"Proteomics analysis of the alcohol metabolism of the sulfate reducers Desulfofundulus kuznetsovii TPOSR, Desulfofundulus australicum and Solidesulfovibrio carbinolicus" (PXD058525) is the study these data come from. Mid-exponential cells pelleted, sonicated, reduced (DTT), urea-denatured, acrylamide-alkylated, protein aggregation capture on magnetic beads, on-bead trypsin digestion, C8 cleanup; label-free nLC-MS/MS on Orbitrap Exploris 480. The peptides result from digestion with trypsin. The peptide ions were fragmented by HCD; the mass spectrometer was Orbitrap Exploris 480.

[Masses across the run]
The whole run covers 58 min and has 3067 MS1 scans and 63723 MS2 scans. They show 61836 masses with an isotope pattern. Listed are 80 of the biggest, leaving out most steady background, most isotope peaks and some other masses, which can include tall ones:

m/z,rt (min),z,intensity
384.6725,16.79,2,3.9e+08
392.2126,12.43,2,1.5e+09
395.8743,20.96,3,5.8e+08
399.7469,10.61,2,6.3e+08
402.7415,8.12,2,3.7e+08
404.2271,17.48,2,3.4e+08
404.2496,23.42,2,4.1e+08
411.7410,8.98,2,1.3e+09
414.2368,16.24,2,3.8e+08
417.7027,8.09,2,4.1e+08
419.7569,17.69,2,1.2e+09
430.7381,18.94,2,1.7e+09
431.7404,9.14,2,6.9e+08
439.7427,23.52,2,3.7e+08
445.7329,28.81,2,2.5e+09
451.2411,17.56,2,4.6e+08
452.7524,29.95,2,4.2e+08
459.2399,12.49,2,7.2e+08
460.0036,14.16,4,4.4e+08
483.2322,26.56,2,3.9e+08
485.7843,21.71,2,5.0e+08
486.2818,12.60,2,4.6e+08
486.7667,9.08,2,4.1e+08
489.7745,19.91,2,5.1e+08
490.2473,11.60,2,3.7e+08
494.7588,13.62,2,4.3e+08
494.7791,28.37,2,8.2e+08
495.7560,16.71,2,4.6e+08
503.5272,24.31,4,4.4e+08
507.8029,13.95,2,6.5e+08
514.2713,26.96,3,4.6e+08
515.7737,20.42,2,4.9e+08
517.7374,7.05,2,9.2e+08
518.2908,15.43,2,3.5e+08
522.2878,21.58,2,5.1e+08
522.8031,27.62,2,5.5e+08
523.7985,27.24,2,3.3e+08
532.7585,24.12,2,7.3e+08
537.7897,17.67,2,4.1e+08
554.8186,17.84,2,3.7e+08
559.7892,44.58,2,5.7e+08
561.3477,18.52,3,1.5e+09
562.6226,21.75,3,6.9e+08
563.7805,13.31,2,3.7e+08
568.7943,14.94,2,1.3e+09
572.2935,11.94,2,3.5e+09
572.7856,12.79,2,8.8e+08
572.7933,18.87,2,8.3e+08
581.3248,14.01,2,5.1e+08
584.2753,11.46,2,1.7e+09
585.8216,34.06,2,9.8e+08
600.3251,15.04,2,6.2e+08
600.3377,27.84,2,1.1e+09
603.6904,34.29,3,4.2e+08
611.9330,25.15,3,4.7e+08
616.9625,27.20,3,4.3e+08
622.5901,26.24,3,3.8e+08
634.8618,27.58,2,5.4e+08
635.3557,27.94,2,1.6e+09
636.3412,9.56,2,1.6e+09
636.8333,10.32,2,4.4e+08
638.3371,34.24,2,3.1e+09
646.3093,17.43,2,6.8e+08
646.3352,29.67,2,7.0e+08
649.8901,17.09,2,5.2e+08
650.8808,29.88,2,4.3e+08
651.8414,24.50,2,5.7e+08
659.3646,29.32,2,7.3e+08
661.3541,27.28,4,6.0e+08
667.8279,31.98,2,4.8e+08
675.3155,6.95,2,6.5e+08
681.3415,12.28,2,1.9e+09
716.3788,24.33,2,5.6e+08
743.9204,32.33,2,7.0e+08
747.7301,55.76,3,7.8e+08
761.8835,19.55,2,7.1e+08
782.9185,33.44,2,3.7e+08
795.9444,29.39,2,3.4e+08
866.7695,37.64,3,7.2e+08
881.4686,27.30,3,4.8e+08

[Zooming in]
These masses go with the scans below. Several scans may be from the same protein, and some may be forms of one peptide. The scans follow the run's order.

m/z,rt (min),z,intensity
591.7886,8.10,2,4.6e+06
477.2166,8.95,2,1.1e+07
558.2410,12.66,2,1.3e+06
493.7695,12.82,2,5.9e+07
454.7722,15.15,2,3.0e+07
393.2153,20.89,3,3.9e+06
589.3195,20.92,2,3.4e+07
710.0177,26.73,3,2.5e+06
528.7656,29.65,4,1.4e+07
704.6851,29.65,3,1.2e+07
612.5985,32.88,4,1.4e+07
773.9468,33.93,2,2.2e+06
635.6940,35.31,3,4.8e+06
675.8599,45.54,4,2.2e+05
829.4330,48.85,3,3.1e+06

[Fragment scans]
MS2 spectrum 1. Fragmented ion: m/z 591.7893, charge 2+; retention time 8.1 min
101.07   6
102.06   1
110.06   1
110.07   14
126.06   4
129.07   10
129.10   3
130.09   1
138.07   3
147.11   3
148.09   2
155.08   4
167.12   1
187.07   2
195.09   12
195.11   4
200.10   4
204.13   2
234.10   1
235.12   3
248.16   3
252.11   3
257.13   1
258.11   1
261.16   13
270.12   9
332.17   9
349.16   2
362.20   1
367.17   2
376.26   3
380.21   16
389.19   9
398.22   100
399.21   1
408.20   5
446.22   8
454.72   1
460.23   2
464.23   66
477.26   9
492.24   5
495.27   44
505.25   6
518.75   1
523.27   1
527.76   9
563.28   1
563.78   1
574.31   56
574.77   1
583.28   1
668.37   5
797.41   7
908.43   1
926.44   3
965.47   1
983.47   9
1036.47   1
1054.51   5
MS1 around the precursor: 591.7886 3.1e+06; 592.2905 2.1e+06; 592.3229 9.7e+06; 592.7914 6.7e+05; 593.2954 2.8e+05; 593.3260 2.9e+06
Assigned peaks: {"147.11": "y1 +K", "248.16": "y2 +T", "376.26": "y3 +K", "668.37": "y5 +YE", "797.41": "y6 +E", "983.47": "y8 +GE", "492.24": "y8++", "1054.51": "y9 +A", "527.76": "y9++", "563.28": "y10++ +A", "129.07": "b2 +GA", "200.10": "b3 +A", "257.13": "b4 +G", "1036.47": "b10", "129.10": "y1-H2O", "130.09": "y1-NH3", "454.72": "y7-H2O++", "965.47": "y8-H2O", "518.75": "y9-H2O++", "101.07": "a2", "102.06": "Imm-E", "563.78": "y10++ iso1"}
Putative peptide: GAAGEEYEKTK [very strong]
Protein: Clp protease ClpC (C3Y92_06035, A0A4P6HI48, Solidesulfovibrio carbinolicus)

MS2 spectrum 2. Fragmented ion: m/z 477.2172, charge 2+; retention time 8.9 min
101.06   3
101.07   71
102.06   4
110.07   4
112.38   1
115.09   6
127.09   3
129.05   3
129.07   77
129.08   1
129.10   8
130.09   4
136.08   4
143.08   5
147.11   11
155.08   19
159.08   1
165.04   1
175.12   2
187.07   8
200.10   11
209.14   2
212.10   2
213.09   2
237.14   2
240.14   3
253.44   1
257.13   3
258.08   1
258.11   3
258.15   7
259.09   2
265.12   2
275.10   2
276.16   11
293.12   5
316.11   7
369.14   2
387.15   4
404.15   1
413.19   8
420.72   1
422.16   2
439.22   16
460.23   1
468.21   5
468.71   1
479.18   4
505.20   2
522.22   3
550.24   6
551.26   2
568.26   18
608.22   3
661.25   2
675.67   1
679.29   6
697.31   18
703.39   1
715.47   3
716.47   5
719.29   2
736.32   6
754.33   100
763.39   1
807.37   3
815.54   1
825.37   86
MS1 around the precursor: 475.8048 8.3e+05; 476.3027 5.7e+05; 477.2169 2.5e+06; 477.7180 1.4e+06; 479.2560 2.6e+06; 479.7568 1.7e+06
Against scan 1, this peptide measures about 229.14 Da lighter. The peaks in common include scan 1's b2, b3, b4 and y1. Moved by the same mass, divided by the ion's charge: scan 1's y5 to 439.22 (y3 here), y6 to 568.26 (y4 here), y8 to 754.33 (y6 here), y9 to 825.37 (y7 here), y9++ to 413.19 (y7++ here).
Assigned peaks: {"147.11": "y1 +K", "276.16": "y2 +E", "439.22": "y3 +Y", "568.26": "y4 +E", "697.31": "y5 +E", "754.33": "y6 +G", "825.37": "y7 +A", "413.19": "y7++", "129.07": "b2 +GA", "200.10": "b3 +A", "257.13": "b4 +G", "129.10": "y1-H2O", "130.09": "y1-NH3", "258.15": "y2-H2O", "736.32": "y6-H2O", "101.07": "a2", "468.21": "p-H2O++", "468.71": "p-NH3++", "115.09": "int. AA-CO", "143.08": "int. AA", "159.08": "int. GE-CO", "187.07": "int. GE", "258.11": "int. AGE", "259.09": "int. EE", "265.12": "int. EY-CO", "275.10": "int. EY-H2O", "293.12": "int. EY", "316.11": "int. GEE", "387.15": "int. AGEE", "422.16": "int. EEY", "479.18": "int. GEEY", "102.06": "Imm-E", "136.08": "Imm-Y"}
Putative peptide: GAAGEEYEK [very strong]
Protein: Clp protease ClpC (C3Y92_06035, A0A4P6HI48, Solidesulfovibrio carbinolicus)

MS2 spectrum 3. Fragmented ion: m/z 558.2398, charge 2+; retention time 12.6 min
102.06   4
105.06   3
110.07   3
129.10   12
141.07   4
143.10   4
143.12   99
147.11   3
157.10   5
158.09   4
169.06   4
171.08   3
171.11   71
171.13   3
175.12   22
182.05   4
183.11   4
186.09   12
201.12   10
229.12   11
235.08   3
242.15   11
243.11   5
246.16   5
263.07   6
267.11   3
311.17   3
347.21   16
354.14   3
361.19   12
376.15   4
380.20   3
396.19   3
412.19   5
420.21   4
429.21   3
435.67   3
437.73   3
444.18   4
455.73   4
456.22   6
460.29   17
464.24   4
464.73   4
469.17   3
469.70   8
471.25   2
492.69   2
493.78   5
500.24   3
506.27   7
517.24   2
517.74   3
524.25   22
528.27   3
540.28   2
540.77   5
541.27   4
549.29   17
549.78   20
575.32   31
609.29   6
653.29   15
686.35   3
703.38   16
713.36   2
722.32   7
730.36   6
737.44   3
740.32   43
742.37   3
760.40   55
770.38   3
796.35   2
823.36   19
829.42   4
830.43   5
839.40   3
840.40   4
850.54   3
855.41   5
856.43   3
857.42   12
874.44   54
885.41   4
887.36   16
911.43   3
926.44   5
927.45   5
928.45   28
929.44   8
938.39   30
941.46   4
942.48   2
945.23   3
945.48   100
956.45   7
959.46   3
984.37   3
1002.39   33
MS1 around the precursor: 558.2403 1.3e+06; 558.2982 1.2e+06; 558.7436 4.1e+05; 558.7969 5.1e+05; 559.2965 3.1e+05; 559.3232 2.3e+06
Assigned peaks: {"175.12": "y1 +R", "361.19": "y3 +GE", "524.25": "y4 +Y", "653.29": "y5 +E", "740.32": "y6 +S", "887.36": "y7 +M[+15.9949]", "444.18": "y7++", "1002.39": "y8 +D", "229.12": "b2 +ID", "376.15": "b3 +M[+15.9949]", "158.09": "y1-NH3", "722.32": "y6-H2O", "823.36": "y7-CH4SO", "412.19": "y7-CH4SO++", "435.67": "y7-NH3++", "938.39": "y8-CH4SO", "984.37": "y8-H2O", "492.69": "y8-H2O++", "201.12": "a2", "102.06": "Imm-E"}
Putative peptide: IDM[+15.9949]SEYGER [very strong]
Protein: Clp protease ClpC (C3Y92_06035, A0A4P6HI48, Solidesulfovibrio carbinolicus)
Likely co-fragmented peptide: AVANGQDLTAR [z=2] - b2 171.11, b3 242.15, y2 246.16, y3 347.21, y4 460.29, y5 575.32, y6 703.38, y7 760.40, y8 874.44, y9 945.48

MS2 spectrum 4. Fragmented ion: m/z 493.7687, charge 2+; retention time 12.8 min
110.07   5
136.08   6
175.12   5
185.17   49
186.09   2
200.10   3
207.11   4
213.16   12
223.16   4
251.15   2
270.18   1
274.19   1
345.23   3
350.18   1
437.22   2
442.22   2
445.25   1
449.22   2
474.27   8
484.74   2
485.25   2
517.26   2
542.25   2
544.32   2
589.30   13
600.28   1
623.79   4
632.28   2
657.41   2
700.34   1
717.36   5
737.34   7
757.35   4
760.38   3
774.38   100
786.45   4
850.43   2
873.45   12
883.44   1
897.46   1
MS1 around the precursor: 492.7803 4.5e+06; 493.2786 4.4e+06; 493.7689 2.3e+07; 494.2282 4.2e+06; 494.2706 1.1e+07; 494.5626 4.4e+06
Assigned peaks: {"175.12": "y1 +R", "274.19": "y2 +V", "345.23": "y3 +A", "474.27": "y4 +E", "589.30": "y5 +D", "717.36": "y6 +Q", "774.38": "y7 +G", "873.45": "y8 +V", "437.22": "y8++", "213.16": "b2 +LV", "270.18": "b3 +G", "350.18": "y6-H2O++", "757.35": "y7-NH3", "185.17": "a2", "485.25": "p-NH3++", "186.09": "int. GQ"}
Putative peptide: LVGQDEAVR [very strong]
Protein: Clp protease ClpC (C3Y92_06035, A0A4P6HI48, Solidesulfovibrio carbinolicus)

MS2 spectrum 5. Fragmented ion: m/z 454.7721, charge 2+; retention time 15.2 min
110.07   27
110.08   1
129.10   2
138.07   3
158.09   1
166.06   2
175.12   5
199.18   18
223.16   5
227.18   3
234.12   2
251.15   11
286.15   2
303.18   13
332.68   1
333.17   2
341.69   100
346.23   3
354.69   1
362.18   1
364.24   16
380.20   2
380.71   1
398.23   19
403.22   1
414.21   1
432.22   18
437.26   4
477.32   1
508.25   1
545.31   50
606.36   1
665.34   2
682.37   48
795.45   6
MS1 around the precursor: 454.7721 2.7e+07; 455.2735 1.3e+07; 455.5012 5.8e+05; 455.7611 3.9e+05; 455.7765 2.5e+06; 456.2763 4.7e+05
Assigned peaks: {"175.12": "y1 +R", "303.18": "y2 +Q", "432.22": "y3 +E", "545.31": "y4 +L", "682.37": "y5 +H", "341.69": "y5++", "795.45": "y6 +L", "398.23": "y6++", "227.18": "b2 +LL", "364.24": "b3 +H", "477.32": "b4 +L", "606.36": "b5 +E", "158.09": "y1-NH3", "286.15": "y2-NH3", "414.21": "y3-H2O", "665.34": "y5-NH3", "332.68": "y5-H2O++", "333.17": "y5-NH3++", "346.23": "b3-H2O", "199.18": "a2", "223.16": "int. LH-CO", "251.15": "int. LH", "362.18": "int. HLE-H2O", "380.20": "int. HLE", "508.25": "int. HLEQ", "110.07": "Imm-H"}
Putative peptide: LLHLEQR [very strong]
Protein: Clp protease ClpC (C3Y92_06035, A0A4P6HI48, Solidesulfovibrio carbinolicus)

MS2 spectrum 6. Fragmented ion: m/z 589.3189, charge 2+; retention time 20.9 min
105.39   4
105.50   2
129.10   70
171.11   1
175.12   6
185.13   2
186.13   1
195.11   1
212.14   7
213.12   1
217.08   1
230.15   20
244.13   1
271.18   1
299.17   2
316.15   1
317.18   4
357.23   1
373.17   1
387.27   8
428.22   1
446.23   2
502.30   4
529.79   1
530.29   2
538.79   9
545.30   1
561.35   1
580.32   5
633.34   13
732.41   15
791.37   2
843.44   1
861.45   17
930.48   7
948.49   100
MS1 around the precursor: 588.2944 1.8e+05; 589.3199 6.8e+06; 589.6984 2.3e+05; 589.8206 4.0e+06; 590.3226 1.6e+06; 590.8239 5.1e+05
Assigned peaks: {"175.12": "y1 +R", "387.27": "y3 +VL", "502.30": "y4 +D", "633.34": "y5 +M", "732.41": "y6 +V", "861.45": "y7 +E", "948.49": "y8 +S", "538.79": "y9++ +K", "230.15": "b2 +TK", "317.18": "b3 +S", "446.23": "b4 +E", "545.30": "b5 +V", "791.37": "b7 +MD", "271.18": "y2-NH3", "843.44": "y7-H2O", "930.48": "y8-H2O", "529.79": "y9-H2O++", "530.29": "y9-NH3++", "212.14": "b2-H2O", "213.12": "b2-NH3", "299.17": "b3-H2O", "428.22": "b4-H2O", "580.32": "p-H2O++", "217.08": "int. SE", "316.15": "int. SEV"}
Putative peptide: TKSEVMDVLR [very strong]
Protein: Clp protease ClpC (C3Y92_06035, A0A4P6HI48, Solidesulfovibrio carbinolicus)

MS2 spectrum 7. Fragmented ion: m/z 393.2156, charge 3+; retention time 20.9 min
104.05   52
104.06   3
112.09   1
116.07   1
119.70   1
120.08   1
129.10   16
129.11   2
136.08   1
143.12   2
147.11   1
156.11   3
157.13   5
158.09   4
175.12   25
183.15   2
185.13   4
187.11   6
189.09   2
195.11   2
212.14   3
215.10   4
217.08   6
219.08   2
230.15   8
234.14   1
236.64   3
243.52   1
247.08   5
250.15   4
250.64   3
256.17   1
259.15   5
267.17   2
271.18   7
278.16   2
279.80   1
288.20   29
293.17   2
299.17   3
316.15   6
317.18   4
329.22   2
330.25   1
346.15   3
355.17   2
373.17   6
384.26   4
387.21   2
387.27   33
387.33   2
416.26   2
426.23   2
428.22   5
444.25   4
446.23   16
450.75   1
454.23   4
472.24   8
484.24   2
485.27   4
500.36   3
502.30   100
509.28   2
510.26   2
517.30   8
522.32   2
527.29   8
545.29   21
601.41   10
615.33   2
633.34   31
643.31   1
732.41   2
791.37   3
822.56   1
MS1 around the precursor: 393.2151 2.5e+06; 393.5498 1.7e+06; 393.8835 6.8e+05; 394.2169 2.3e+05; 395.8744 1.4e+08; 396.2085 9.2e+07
Same neutral mass as scan 6, at another charge and at about the same time. Shared peaks include scan 6's b4, b5, b7, y1, y3, y4, y5 and y6.
Assigned peaks: {"175.12": "y1 +R", "288.20": "y2 +L", "387.27": "y3 +V", "502.30": "y4 +D", "633.34": "y5 +M", "732.41": "y6 +V", "230.15": "b2 +TK", "446.23": "b4 +SE", "545.29": "b5 +V", "791.37": "b7 +MD", "158.09": "y1-NH3", "271.18": "y2-NH3", "485.27": "y4-NH3", "615.33": "y5-H2O", "212.14": "b2-H2O", "299.17": "b3-H2O", "428.22": "b4-H2O", "215.10": "b4-NH3++", "527.29": "b5-H2O", "517.30": "a5", "387.21": "p-H2O+++", "189.09": "int. SE-CO", "217.08": "int. SE", "219.08": "int. MD-CO", "247.08": "int. MD", "316.15": "int. SEV", "346.15": "int. VMD", "104.05": "Imm-M", "112.09": "Imm-R-NH3", "129.11": "Imm-R"}
Putative peptide: TKSEVMDVLR [very strong]
Protein: Clp protease ClpC (C3Y92_06035, A0A4P6HI48, Solidesulfovibrio carbinolicus)

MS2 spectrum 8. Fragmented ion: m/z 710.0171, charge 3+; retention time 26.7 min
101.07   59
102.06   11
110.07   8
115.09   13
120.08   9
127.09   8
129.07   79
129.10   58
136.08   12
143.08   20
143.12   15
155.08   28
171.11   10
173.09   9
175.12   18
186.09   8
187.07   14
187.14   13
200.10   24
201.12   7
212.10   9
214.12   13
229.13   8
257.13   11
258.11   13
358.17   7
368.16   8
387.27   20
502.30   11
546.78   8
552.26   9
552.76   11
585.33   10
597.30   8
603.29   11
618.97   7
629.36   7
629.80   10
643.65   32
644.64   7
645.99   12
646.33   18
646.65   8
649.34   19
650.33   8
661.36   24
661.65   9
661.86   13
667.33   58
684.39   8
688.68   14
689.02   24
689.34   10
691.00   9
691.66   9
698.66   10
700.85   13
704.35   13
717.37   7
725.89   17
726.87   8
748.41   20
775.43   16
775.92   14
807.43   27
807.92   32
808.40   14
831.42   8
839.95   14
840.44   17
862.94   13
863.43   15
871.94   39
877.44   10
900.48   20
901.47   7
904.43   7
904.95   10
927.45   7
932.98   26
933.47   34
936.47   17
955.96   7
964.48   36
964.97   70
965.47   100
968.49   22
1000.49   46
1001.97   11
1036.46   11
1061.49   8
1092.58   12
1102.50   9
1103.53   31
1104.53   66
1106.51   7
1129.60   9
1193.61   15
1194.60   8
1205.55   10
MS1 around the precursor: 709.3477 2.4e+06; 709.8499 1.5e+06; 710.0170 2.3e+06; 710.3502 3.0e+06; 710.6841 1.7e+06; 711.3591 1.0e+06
Compared with scan 1, this peptide measures about 945.47 Da heavier. The peaks in common include that scan's b2, b3, b4 and b10. Shifted by that mass, divided by the ion's charge: scan 1's y1 to 1092.58 (y9 here), y2 to 1193.61 (y10 here), y8++ to 964.97 (y16++ here), y9++ to 1000.49 (y17++ here).
Assigned peaks: {"175.12": "y1 +R", "387.27": "y3 +VL", "502.30": "y4 +D", "649.34": "y5 +M[+15.9949]", "748.41": "y6 +V", "877.44": "y7 +E", "964.48": "y8 +S", "1092.58": "y9 +K", "546.78": "y9++", "1193.61": "y10 +T", "661.36": "y11++ +K", "725.89": "y12++ +E", "807.43": "y13++ +Y", "871.94": "y14++ +E", "936.47": "y15++ +E", "964.97": "y16++ +G", "643.65": "y16+++", "1000.49": "y17++ +A", "667.33": "y17+++", "129.07": "b2 +GA", "200.10": "b3 +A", "257.13": "b4 +G", "1036.46": "b10", "900.48": "y8-CH4SO", "717.37": "y12-NH3++", "862.94": "y14-H2O++", "863.43": "y14-NH3++", "927.45": "y15-H2O++", "932.98": "y16-CH4SO++", "955.96": "y16-H2O++", "968.49": "y17-CH4SO++", "368.16": "b5-H2O", "101.07": "a2", "688.68": "p-CH4SO+++", "704.35": "p-NH3+++", "258.11": "int. AGE", "102.06": "Imm-E", "136.08": "Imm-Y", "689.02": "p-CH4SO+++ iso1", "933.47": "y16-CH4SO++ iso1", "965.47": "y16++ iso1"}
Putative peptide: GAAGEEYEKTKSEVM[+15.9949]DVLR [very strong]
Protein: Clp protease ClpC (C3Y92_06035, A0A4P6HI48, Solidesulfovibrio carbinolicus)

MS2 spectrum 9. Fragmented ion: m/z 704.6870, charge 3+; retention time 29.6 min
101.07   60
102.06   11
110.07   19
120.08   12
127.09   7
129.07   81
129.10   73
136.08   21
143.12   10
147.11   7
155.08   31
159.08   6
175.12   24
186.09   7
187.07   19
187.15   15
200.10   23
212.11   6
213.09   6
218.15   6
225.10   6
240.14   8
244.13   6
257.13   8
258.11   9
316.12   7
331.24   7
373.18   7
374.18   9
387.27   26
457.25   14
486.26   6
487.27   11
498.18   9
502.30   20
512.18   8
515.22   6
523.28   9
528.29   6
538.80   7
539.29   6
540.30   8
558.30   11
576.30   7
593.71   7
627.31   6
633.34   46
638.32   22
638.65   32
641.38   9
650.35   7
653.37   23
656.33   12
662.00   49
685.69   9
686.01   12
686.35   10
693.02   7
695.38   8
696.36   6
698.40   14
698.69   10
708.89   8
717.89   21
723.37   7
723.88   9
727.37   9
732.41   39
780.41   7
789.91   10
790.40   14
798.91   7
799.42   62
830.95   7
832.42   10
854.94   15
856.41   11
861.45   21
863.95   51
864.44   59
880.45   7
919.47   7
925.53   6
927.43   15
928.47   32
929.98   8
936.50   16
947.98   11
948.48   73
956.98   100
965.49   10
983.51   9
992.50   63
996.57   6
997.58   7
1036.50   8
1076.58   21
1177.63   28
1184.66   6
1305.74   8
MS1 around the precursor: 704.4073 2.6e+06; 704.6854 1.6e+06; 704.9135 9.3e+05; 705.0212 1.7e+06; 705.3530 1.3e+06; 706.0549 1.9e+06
Compared with scan 8, this peptide measures about 15.99 Da lighter. Shared peaks include that scan's b2, b3, b4, y1, y3 and y4. Moved by the same mass: that scan's y5 to 633.34, y6 to 732.41, y7 to 861.45, y8 to 948.48, y9 to 1076.58.
Assigned peaks: {"175.12": "y1 +R", "387.27": "y3 +VL", "502.30": "y4 +D", "633.34": "y5 +M", "732.41": "y6 +V", "861.45": "y7 +E", "948.48": "y8 +S", "1076.58": "y9 +K", "538.80": "y9++", "1177.63": "y10 +T", "1305.74": "y11 +K", "653.37": "y11++", "717.89": "y12++ +E", "799.42": "y13++ +Y", "863.95": "y14++ +E", "928.47": "y15++ +E", "956.98": "y16++ +G", "638.32": "y16+++", "992.50": "y17++ +A", "662.00": "y17+++", "129.07": "b2 +GA", "200.10": "b3 +A", "257.13": "b4 +G", "515.22": "b6 +EE", "708.89": "y12-H2O++", "854.94": "y14-H2O++", "919.47": "y15-H2O++", "947.98": "y16-H2O++", "101.07": "a2", "698.69": "p-H2O+++", "159.08": "int. GE-CO", "187.07": "int. GE", "258.11": "int. AGE", "316.12": "int. GEE", "102.06": "Imm-E", "136.08": "Imm-Y", "638.65": "y16+++ iso1", "864.44": "y14++ iso1"}
Putative peptide: GAAGEEYEKTKSEVMDVLR [very strong]
Protein: Clp protease ClpC (C3Y92_06035, A0A4P6HI48, Solidesulfovibrio carbinolicus)

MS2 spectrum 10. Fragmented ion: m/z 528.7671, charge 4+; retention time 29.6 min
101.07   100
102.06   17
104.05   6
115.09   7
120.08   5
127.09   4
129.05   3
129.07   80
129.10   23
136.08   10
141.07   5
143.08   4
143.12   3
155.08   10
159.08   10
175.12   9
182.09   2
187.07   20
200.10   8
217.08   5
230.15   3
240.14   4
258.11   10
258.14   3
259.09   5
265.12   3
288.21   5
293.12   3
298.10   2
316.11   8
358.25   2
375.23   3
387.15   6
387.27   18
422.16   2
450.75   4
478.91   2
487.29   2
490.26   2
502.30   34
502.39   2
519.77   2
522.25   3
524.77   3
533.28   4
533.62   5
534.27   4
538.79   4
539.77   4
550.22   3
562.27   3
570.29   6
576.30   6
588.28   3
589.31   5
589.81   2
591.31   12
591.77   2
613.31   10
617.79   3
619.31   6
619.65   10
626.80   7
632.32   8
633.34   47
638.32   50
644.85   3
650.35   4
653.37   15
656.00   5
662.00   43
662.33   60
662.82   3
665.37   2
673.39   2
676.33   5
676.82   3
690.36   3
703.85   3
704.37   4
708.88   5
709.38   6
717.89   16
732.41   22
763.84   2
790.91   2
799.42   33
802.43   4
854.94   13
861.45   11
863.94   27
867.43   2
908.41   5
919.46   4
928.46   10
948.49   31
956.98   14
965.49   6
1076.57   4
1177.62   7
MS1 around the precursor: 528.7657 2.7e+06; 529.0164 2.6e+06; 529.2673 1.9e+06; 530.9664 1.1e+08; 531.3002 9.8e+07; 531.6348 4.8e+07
The same neutral mass as scan 9, at another charge and at about the same time. Recurring here: that scan's y11++, y12++, y13++, y14++, y15++, y16++, y16+++ and y17+++.
Assigned peaks: {"175.12": "y1 +R", "288.21": "y2 +L", "387.27": "y3 +V", "502.30": "y4 +D", "633.34": "y5 +M", "732.41": "y6 +V", "861.45": "y7 +E", "948.49": "y8 +S", "1076.57": "y9 +K", "538.79": "y9++", "1177.62": "y10 +T", "589.31": "y10++", "653.37": "y11++ +K", "717.89": "y12++ +E", "799.42": "y13++ +Y", "533.28": "y13+++", "863.94": "y14++ +E", "576.30": "y14+++", "928.46": "y15++ +E", "619.31": "y15+++", "956.98": "y16++ +G", "638.32": "y16+++", "662.00": "y17+++ +A", "129.07": "b2 +GA", "200.10": "b3 +A", "644.85": "y11-NH3++", "708.88": "y12-H2O++", "709.38": "y12-NH3++", "790.91": "y13-NH3++", "854.94": "y14-H2O++", "919.46": "y15-H2O++", "182.09": "b3-H2O", "617.79": "b12-NH3++", "101.07": "a2", "115.09": "int. AA-CO", "143.08": "int. AA", "159.08": "int. GE-CO", "187.07": "int. GE", "217.08": "int. SE", "230.15": "int. KT", "240.14": "int. EK-H2O", "258.11": "int. AGE", "258.14": "int. EK", "259.09": "int. EE", "265.12": "int. EY-CO", "293.12": "int. EY", "298.10": "int. GEE-H2O", "316.11": "int. GEE", "358.25": "int. KTK", "387.15": "int. AGEE", "422.16": "int. EEY", "487.29": "int. EKTK", "102.06": "Imm-E", "104.05": "Imm-M", "136.08": "Imm-Y", "533.62": "y13+++ iso1", "619.65": "y15+++ iso1", "662.33": "y17+++ iso1"}
Putative peptide: GAAGEEYEKTKSEVMDVLR [very strong]
Protein: Clp protease ClpC (C3Y92_06035, A0A4P6HI48, Solidesulfovibrio carbinolicus)

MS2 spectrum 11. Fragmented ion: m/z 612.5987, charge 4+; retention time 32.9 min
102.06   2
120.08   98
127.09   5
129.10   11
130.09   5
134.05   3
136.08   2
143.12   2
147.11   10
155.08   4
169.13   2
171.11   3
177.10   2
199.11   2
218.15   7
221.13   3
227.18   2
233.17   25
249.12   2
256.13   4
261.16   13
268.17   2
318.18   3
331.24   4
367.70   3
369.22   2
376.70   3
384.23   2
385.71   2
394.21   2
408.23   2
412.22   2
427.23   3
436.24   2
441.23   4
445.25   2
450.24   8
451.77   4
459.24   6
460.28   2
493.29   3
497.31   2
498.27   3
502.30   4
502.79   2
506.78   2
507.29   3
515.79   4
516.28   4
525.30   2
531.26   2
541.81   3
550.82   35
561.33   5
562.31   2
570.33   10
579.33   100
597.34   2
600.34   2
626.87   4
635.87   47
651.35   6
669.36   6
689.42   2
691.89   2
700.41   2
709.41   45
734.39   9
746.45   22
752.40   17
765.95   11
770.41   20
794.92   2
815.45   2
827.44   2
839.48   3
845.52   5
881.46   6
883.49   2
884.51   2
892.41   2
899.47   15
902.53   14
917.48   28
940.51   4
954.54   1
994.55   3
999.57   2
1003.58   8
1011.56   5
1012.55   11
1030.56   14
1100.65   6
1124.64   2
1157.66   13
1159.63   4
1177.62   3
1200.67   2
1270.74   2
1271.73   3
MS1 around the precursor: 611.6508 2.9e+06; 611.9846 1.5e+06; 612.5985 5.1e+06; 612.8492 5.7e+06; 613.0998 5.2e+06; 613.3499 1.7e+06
Assigned peaks: {"147.11": "y1 +K", "218.15": "y2 +A", "331.24": "y3 +L", "460.28": "y4 +E", "561.33": "y5 +T", "689.42": "y6 +K", "746.45": "y7 +G", "845.52": "y8 +V", "902.53": "y9 +G", "451.77": "y9++", "1003.58": "y10 +T", "502.30": "y10++", "1100.65": "y11 +P", "550.82": "y11++", "1157.66": "y12 +G", "579.33": "y12++", "1270.74": "y13 +L", "635.87": "y13++", "709.41": "y14++ +F", "765.95": "y15++ +L", "839.48": "y16++ +F", "669.36": "b7", "770.41": "b8 +T", "385.71": "b8++", "917.48": "b9 +F", "459.24": "b9++", "1030.56": "b10 +L", "515.79": "b10++", "1177.62": "b11 +F", "994.55": "b20++", "129.10": "y1-H2O", "130.09": "y1-NH3", "493.29": "y10-H2O++", "541.81": "y11-H2O++", "570.33": "y12-H2O++", "626.87": "y13-H2O++", "700.41": "y14-H2O++", "651.35": "b7-H2O", "752.40": "b8-H2O", "376.70": "b8-H2O++", "899.47": "b9-H2O", "450.24": "b9-H2O++", "1012.55": "b10-H2O", "506.78": "b10-H2O++", "1159.63": "b11-H2O", "102.06": "a1", "127.09": "int. GP-CO", "143.12": "int. VA-CO", "155.08": "int. GP", "171.11": "int. VA", "199.11": "int. PT", "221.13": "int. TF-CO", "233.17": "int. FL-CO", "249.12": "int. TF", "256.13": "int. GPT", "261.16": "int. FL", "268.17": "int. PVA", "318.18": "int. FLG", "369.22": "int. PVAT", "408.23": "int. FLF", "412.22": "int. PTGVG", "516.28": "int. PVATF", "120.08": "Imm-F"}
Putative peptide: EGSKPVATFLFLGPTGVGKTELAK [very strong]
Protein: Clp protease ClpC (C3Y92_06035, A0A4P6HI48, Solidesulfovibrio carbinolicus)

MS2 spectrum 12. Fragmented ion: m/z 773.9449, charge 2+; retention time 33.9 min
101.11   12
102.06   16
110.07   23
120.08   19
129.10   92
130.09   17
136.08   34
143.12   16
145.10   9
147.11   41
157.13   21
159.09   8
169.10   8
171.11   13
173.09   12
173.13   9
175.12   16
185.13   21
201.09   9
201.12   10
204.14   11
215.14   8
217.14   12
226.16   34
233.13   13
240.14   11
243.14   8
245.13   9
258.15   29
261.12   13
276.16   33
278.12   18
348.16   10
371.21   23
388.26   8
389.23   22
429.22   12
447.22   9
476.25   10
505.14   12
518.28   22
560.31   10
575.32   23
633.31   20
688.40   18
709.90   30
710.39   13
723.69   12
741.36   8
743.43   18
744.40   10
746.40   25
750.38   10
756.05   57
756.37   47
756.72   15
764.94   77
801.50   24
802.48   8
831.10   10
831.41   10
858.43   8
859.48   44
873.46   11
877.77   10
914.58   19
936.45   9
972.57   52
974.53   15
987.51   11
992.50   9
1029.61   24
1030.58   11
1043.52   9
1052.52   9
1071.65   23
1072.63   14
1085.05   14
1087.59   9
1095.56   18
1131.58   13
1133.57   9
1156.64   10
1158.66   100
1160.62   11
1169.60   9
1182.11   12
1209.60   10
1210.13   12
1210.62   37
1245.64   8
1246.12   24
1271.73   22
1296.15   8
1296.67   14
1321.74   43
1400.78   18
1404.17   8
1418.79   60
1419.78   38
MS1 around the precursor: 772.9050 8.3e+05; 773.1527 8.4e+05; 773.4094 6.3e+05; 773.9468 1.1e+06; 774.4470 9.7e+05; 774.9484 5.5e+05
Assigned peaks: {"147.11": "y1 +K", "276.16": "y2 +E", "518.28": "y4 +EI", "633.31": "y5 +D", "746.40": "y6 +L", "859.48": "y7 +L", "972.57": "y8 +L", "1071.65": "y9 +V", "1321.74": "y11 +YS", "1418.79": "y12 +P", "709.90": "y12++", "226.16": "b2 +KP", "476.25": "b4 +YS", "575.32": "b5 +V", "688.40": "b6 +L", "801.50": "b7 +L", "914.58": "b8 +L", "1029.61": "b9 +D", "1158.66": "b10 +E", "1271.73": "b11 +I", "1400.78": "b12 +E", "129.10": "y1-H2O", "130.09": "y1-NH3", "258.15": "y2-H2O", "371.21": "b3-H2O", "101.11": "a1", "764.94": "p-H2O++", "215.14": "int. EI-CO", "233.13": "int. PY-CO", "243.14": "int. EI", "261.12": "int. PY", "348.16": "int. PYS", "447.22": "int. PYSV", "560.31": "int. PYSVL", "102.06": "Imm-E", "136.08": "Imm-Y"}
Putative peptide: KPYSVLLLDEIEK [moderate] / KPYSVILLDEIEK [very weak]
Leucine and isoleucine cannot be told apart here.
Protein: Clp protease ClpC (C3Y92_06035, A0A4P6HI48, Solidesulfovibrio carbinolicus)

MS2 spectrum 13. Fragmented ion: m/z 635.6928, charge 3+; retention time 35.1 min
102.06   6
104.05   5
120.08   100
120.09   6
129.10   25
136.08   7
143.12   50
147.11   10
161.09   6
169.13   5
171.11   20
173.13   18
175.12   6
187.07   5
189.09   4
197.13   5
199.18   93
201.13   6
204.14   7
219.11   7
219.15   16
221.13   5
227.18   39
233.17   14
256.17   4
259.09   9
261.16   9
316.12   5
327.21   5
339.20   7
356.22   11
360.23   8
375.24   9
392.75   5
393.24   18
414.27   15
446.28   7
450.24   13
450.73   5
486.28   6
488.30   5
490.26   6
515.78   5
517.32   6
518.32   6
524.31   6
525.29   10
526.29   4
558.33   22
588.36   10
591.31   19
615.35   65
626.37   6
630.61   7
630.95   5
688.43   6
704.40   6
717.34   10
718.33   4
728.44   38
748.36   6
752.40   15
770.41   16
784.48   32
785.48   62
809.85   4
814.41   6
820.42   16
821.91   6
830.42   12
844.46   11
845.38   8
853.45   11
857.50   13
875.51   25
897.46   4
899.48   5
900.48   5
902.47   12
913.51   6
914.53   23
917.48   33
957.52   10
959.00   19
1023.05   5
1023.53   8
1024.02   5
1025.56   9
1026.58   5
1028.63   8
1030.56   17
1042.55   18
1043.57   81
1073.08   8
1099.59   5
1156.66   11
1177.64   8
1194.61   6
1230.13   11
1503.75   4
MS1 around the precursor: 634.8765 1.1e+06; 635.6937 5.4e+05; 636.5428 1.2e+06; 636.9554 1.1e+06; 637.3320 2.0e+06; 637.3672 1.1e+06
Relative to scan 11, this peptide measures about 542.31 Da lighter. Recurring here: scan 11's b8, b9, b10, b10++, b11 and y1. Moved by the same mass: that scan's y7 to 204.14 (y2 here), y9 to 360.23 (y4 here), y11 to 558.33 (y6 here), y12 to 615.35 (y7 here), y13 to 728.44 (y8 here).
Assigned peaks: {"147.11": "y1 +K", "204.14": "y2 +G", "360.23": "y4 +GV", "558.33": "y6 +PT", "615.35": "y7 +G", "728.44": "y8 +L", "875.51": "y9 +F", "187.07": "b2 +EG", "770.41": "b8", "917.48": "b9 +F", "1030.56": "b10 +L", "515.78": "b10++", "1177.64": "b11 +F", "129.10": "y1-H2O", "857.50": "y9-H2O", "486.28": "y10-NH3++", "752.40": "b8-H2O", "899.48": "b9-H2O", "450.24": "b9-H2O++", "450.73": "b9-NH3++", "102.06": "a1", "120.08": "Imm-F", "900.48": "b9-H2O iso1"}
Putative peptide: EGSKPVATFLFLGPTGVGK [very strong]
Protein: Clp protease ClpC (C3Y92_06035, A0A4P6HI48, Solidesulfovibrio carbinolicus)
Likely co-fragmented peptide: LIEEPVAAWIK [z=2] - b2 227.18, b3 356.22, y3 446.28, y4 517.32, y5 588.36, y7 784.48

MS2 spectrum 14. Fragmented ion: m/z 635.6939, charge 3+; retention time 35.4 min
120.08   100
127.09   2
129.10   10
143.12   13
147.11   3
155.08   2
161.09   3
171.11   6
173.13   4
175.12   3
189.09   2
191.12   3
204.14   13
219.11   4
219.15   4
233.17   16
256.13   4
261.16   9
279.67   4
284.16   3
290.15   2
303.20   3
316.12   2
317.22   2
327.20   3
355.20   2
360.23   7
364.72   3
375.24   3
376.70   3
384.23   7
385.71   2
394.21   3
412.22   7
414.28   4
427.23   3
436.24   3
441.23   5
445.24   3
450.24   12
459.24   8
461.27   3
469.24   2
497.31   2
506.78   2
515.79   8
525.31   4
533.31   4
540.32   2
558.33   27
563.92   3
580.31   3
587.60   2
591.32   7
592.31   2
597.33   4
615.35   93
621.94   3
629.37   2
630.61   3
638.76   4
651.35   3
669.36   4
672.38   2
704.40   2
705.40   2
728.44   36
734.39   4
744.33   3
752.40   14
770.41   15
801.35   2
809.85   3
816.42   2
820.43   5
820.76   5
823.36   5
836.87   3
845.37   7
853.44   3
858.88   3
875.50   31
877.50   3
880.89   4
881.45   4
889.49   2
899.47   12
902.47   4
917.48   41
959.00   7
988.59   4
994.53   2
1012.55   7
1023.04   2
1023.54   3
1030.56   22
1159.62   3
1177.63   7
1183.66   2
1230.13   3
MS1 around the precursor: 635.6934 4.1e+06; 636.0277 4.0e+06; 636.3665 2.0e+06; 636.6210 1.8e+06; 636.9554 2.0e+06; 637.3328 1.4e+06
Same precursor as scan 13 and at about the same time. Shared peaks include that scan's b11, y1, y2, y4, y6, y7, y8 and y9.
Assigned peaks: {"147.11": "y1 +K", "204.14": "y2 +G", "303.20": "y3 +V", "360.23": "y4 +G", "461.27": "y5 +T", "558.33": "y6 +P", "279.67": "y6++", "615.35": "y7 +G", "728.44": "y8 +L", "364.72": "y8++", "875.50": "y9 +F", "988.59": "y10 +L", "669.36": "b7", "770.41": "b8 +T", "385.71": "b8++", "917.48": "b9 +F", "459.24": "b9++", "1030.56": "b10 +L", "515.79": "b10++", "1177.63": "b11 +F", "129.10": "y1-H2O", "540.32": "y6-H2O", "597.33": "y7-H2O", "580.31": "b6-H2O", "651.35": "b7-H2O", "752.40": "b8-H2O", "376.70": "b8-H2O++", "899.47": "b9-H2O", "450.24": "b9-H2O++", "1012.55": "b10-H2O", "506.78": "b10-H2O++", "1159.62": "b11-H2O", "889.49": "a9", "127.09": "int. GP-CO", "143.12": "int. VA-CO", "155.08": "int. GP", "171.11": "int. VA", "233.17": "int. FL-CO", "256.13": "int. GPT", "261.16": "int. FL", "355.20": "int. PTGV", "412.22": "int. PTGVG", "629.37": "int. PVATFL", "120.08": "Imm-F"}
Putative peptide: EGSKPVATFLFLGPTGVGK [very strong]
Protein: Clp protease ClpC (C3Y92_06035, A0A4P6HI48, Solidesulfovibrio carbinolicus)

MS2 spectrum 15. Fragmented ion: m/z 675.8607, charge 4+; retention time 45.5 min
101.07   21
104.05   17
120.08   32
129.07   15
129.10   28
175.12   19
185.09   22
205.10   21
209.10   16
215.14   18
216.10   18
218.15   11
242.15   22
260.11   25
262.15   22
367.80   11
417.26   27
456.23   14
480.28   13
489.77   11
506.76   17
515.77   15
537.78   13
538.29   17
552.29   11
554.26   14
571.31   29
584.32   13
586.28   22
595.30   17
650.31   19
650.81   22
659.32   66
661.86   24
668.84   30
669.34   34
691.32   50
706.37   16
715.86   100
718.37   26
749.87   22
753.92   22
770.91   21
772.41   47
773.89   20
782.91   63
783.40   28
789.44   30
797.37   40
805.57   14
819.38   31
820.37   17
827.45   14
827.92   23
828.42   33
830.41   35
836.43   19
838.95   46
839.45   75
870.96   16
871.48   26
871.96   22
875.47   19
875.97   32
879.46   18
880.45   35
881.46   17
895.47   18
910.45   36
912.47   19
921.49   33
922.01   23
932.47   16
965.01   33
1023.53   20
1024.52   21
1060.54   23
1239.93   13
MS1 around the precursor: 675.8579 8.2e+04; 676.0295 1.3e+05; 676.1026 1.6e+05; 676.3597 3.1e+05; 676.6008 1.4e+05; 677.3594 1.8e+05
Assigned peaks: {"175.12": "y1 +R", "417.26": "y4 +GKG", "480.28": "y9++", "595.30": "y11++ +DD", "668.84": "y12++ +F", "718.37": "y13++ +V", "838.95": "y15++ +LQ", "209.10": "b2 +AH", "797.37": "b7", "910.45": "b8 +I", "1023.53": "b9 +L", "773.89": "y14-NH3++", "101.07": "Imm-Q", "120.08": "Imm-F", "839.45": "y15++ iso1"}
Putative peptide: AHPDVYNILLQVFDDGRLTDGKGR at M+1 [strong]
Protein: Clp protease ClpC (C3Y92_06035, A0A4P6HI48, Solidesulfovibrio carbinolicus)

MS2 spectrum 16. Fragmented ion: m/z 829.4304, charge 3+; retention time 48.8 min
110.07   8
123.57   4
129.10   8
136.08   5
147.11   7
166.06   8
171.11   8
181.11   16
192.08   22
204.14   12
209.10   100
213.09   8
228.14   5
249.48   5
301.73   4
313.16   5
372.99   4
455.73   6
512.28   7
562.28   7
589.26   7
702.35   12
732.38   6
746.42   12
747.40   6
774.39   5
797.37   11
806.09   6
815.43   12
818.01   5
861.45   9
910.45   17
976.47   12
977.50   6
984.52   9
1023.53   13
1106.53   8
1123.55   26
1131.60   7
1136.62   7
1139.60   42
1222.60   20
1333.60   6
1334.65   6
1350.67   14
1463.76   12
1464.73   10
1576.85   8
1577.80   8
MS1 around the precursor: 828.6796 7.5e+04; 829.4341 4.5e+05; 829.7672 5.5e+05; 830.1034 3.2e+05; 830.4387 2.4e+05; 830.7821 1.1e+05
Assigned peaks: {"147.11": "y1 +K", "204.14": "y2 +G", "746.42": "y7", "861.45": "y8 +D", "976.47": "y9 +D", "1123.55": "y10 +F", "562.28": "y10++", "1222.60": "y11 +V", "1350.67": "y12 +Q", "1463.76": "y13 +L", "732.38": "y13++", "1576.85": "y14 +L", "1139.60": "y20++", "209.10": "b2 +AH", "797.37": "b7", "910.45": "b8 +I", "455.73": "b8++", "1023.53": "b9 +L", "512.28": "b9++", "1136.62": "b10 +L", "977.50": "b17++", "129.10": "y1-H2O", "1106.53": "y10-NH3", "747.40": "b13-NH3++", "181.11": "a2", "213.09": "int. PD", "228.14": "int. NI", "589.26": "int. PDVYN", "702.35": "int. PDVYNI", "110.07": "Imm-H", "136.08": "Imm-Y"}
Putative peptide: AHPDVYNILLQVFDDGRLTDGK [very strong]
Protein: Clp protease ClpC (C3Y92_06035, A0A4P6HI48, Solidesulfovibrio carbinolicus)

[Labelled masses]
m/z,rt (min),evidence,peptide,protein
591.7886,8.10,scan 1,GAAGEEYEKTK,Clp protease ClpC (A0A4P6HI48)
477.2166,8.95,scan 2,GAAGEEYEK,Clp protease ClpC (A0A4P6HI48)
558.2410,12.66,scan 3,IDM[+15.9949]SEYGER,Clp protease ClpC (A0A4P6HI48)
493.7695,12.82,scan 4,LVGQDEAVR,Clp protease ClpC (A0A4P6HI48)
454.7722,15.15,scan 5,LLHLEQR,Clp protease ClpC (A0A4P6HI48)
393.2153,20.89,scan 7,TKSEVMDVLR,Clp protease ClpC (A0A4P6HI48)
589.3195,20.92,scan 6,TKSEVMDVLR,Clp protease ClpC (A0A4P6HI48)
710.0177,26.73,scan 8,GAAGEEYEKTKSEVM[+15.9949]DVLR,Clp protease ClpC (A0A4P6HI48)
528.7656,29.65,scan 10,GAAGEEYEKTKSEVMDVLR,Clp protease ClpC (A0A4P6HI48)
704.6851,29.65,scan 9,GAAGEEYEKTKSEVMDVLR,Clp protease ClpC (A0A4P6HI48)
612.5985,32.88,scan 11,EGSKPVATFLFLGPTGVGKTELAK,Clp protease ClpC (A0A4P6HI48)
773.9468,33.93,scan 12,KPYSVLLLDEIEK (I or L uncertain),Clp protease ClpC (A0A4P6HI48)
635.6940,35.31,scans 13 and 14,EGSKPVATFLFLGPTGVGK,Clp protease ClpC (A0A4P6HI48)
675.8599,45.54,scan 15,AHPDVYNILLQVFDDGRLTDGKGR at M+1,Clp protease ClpC (A0A4P6HI48)
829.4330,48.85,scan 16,AHPDVYNILLQVFDDGRLTDGK,Clp protease ClpC (A0A4P6HI48)

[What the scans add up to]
- Scans 1, 2, 3, 4, 5, 6, 7, 8, 9, 10, 11, 12, 13, 14, 15 and 16: 12 peptides of Clp protease ClpC (C3Y92_06035, A0A4P6HI48, Solidesulfovibrio carbinolicus). These scans cover residues 604-610, 615-623, 638-661, 677-685, 714-750 and 778-796 of its 949 residues.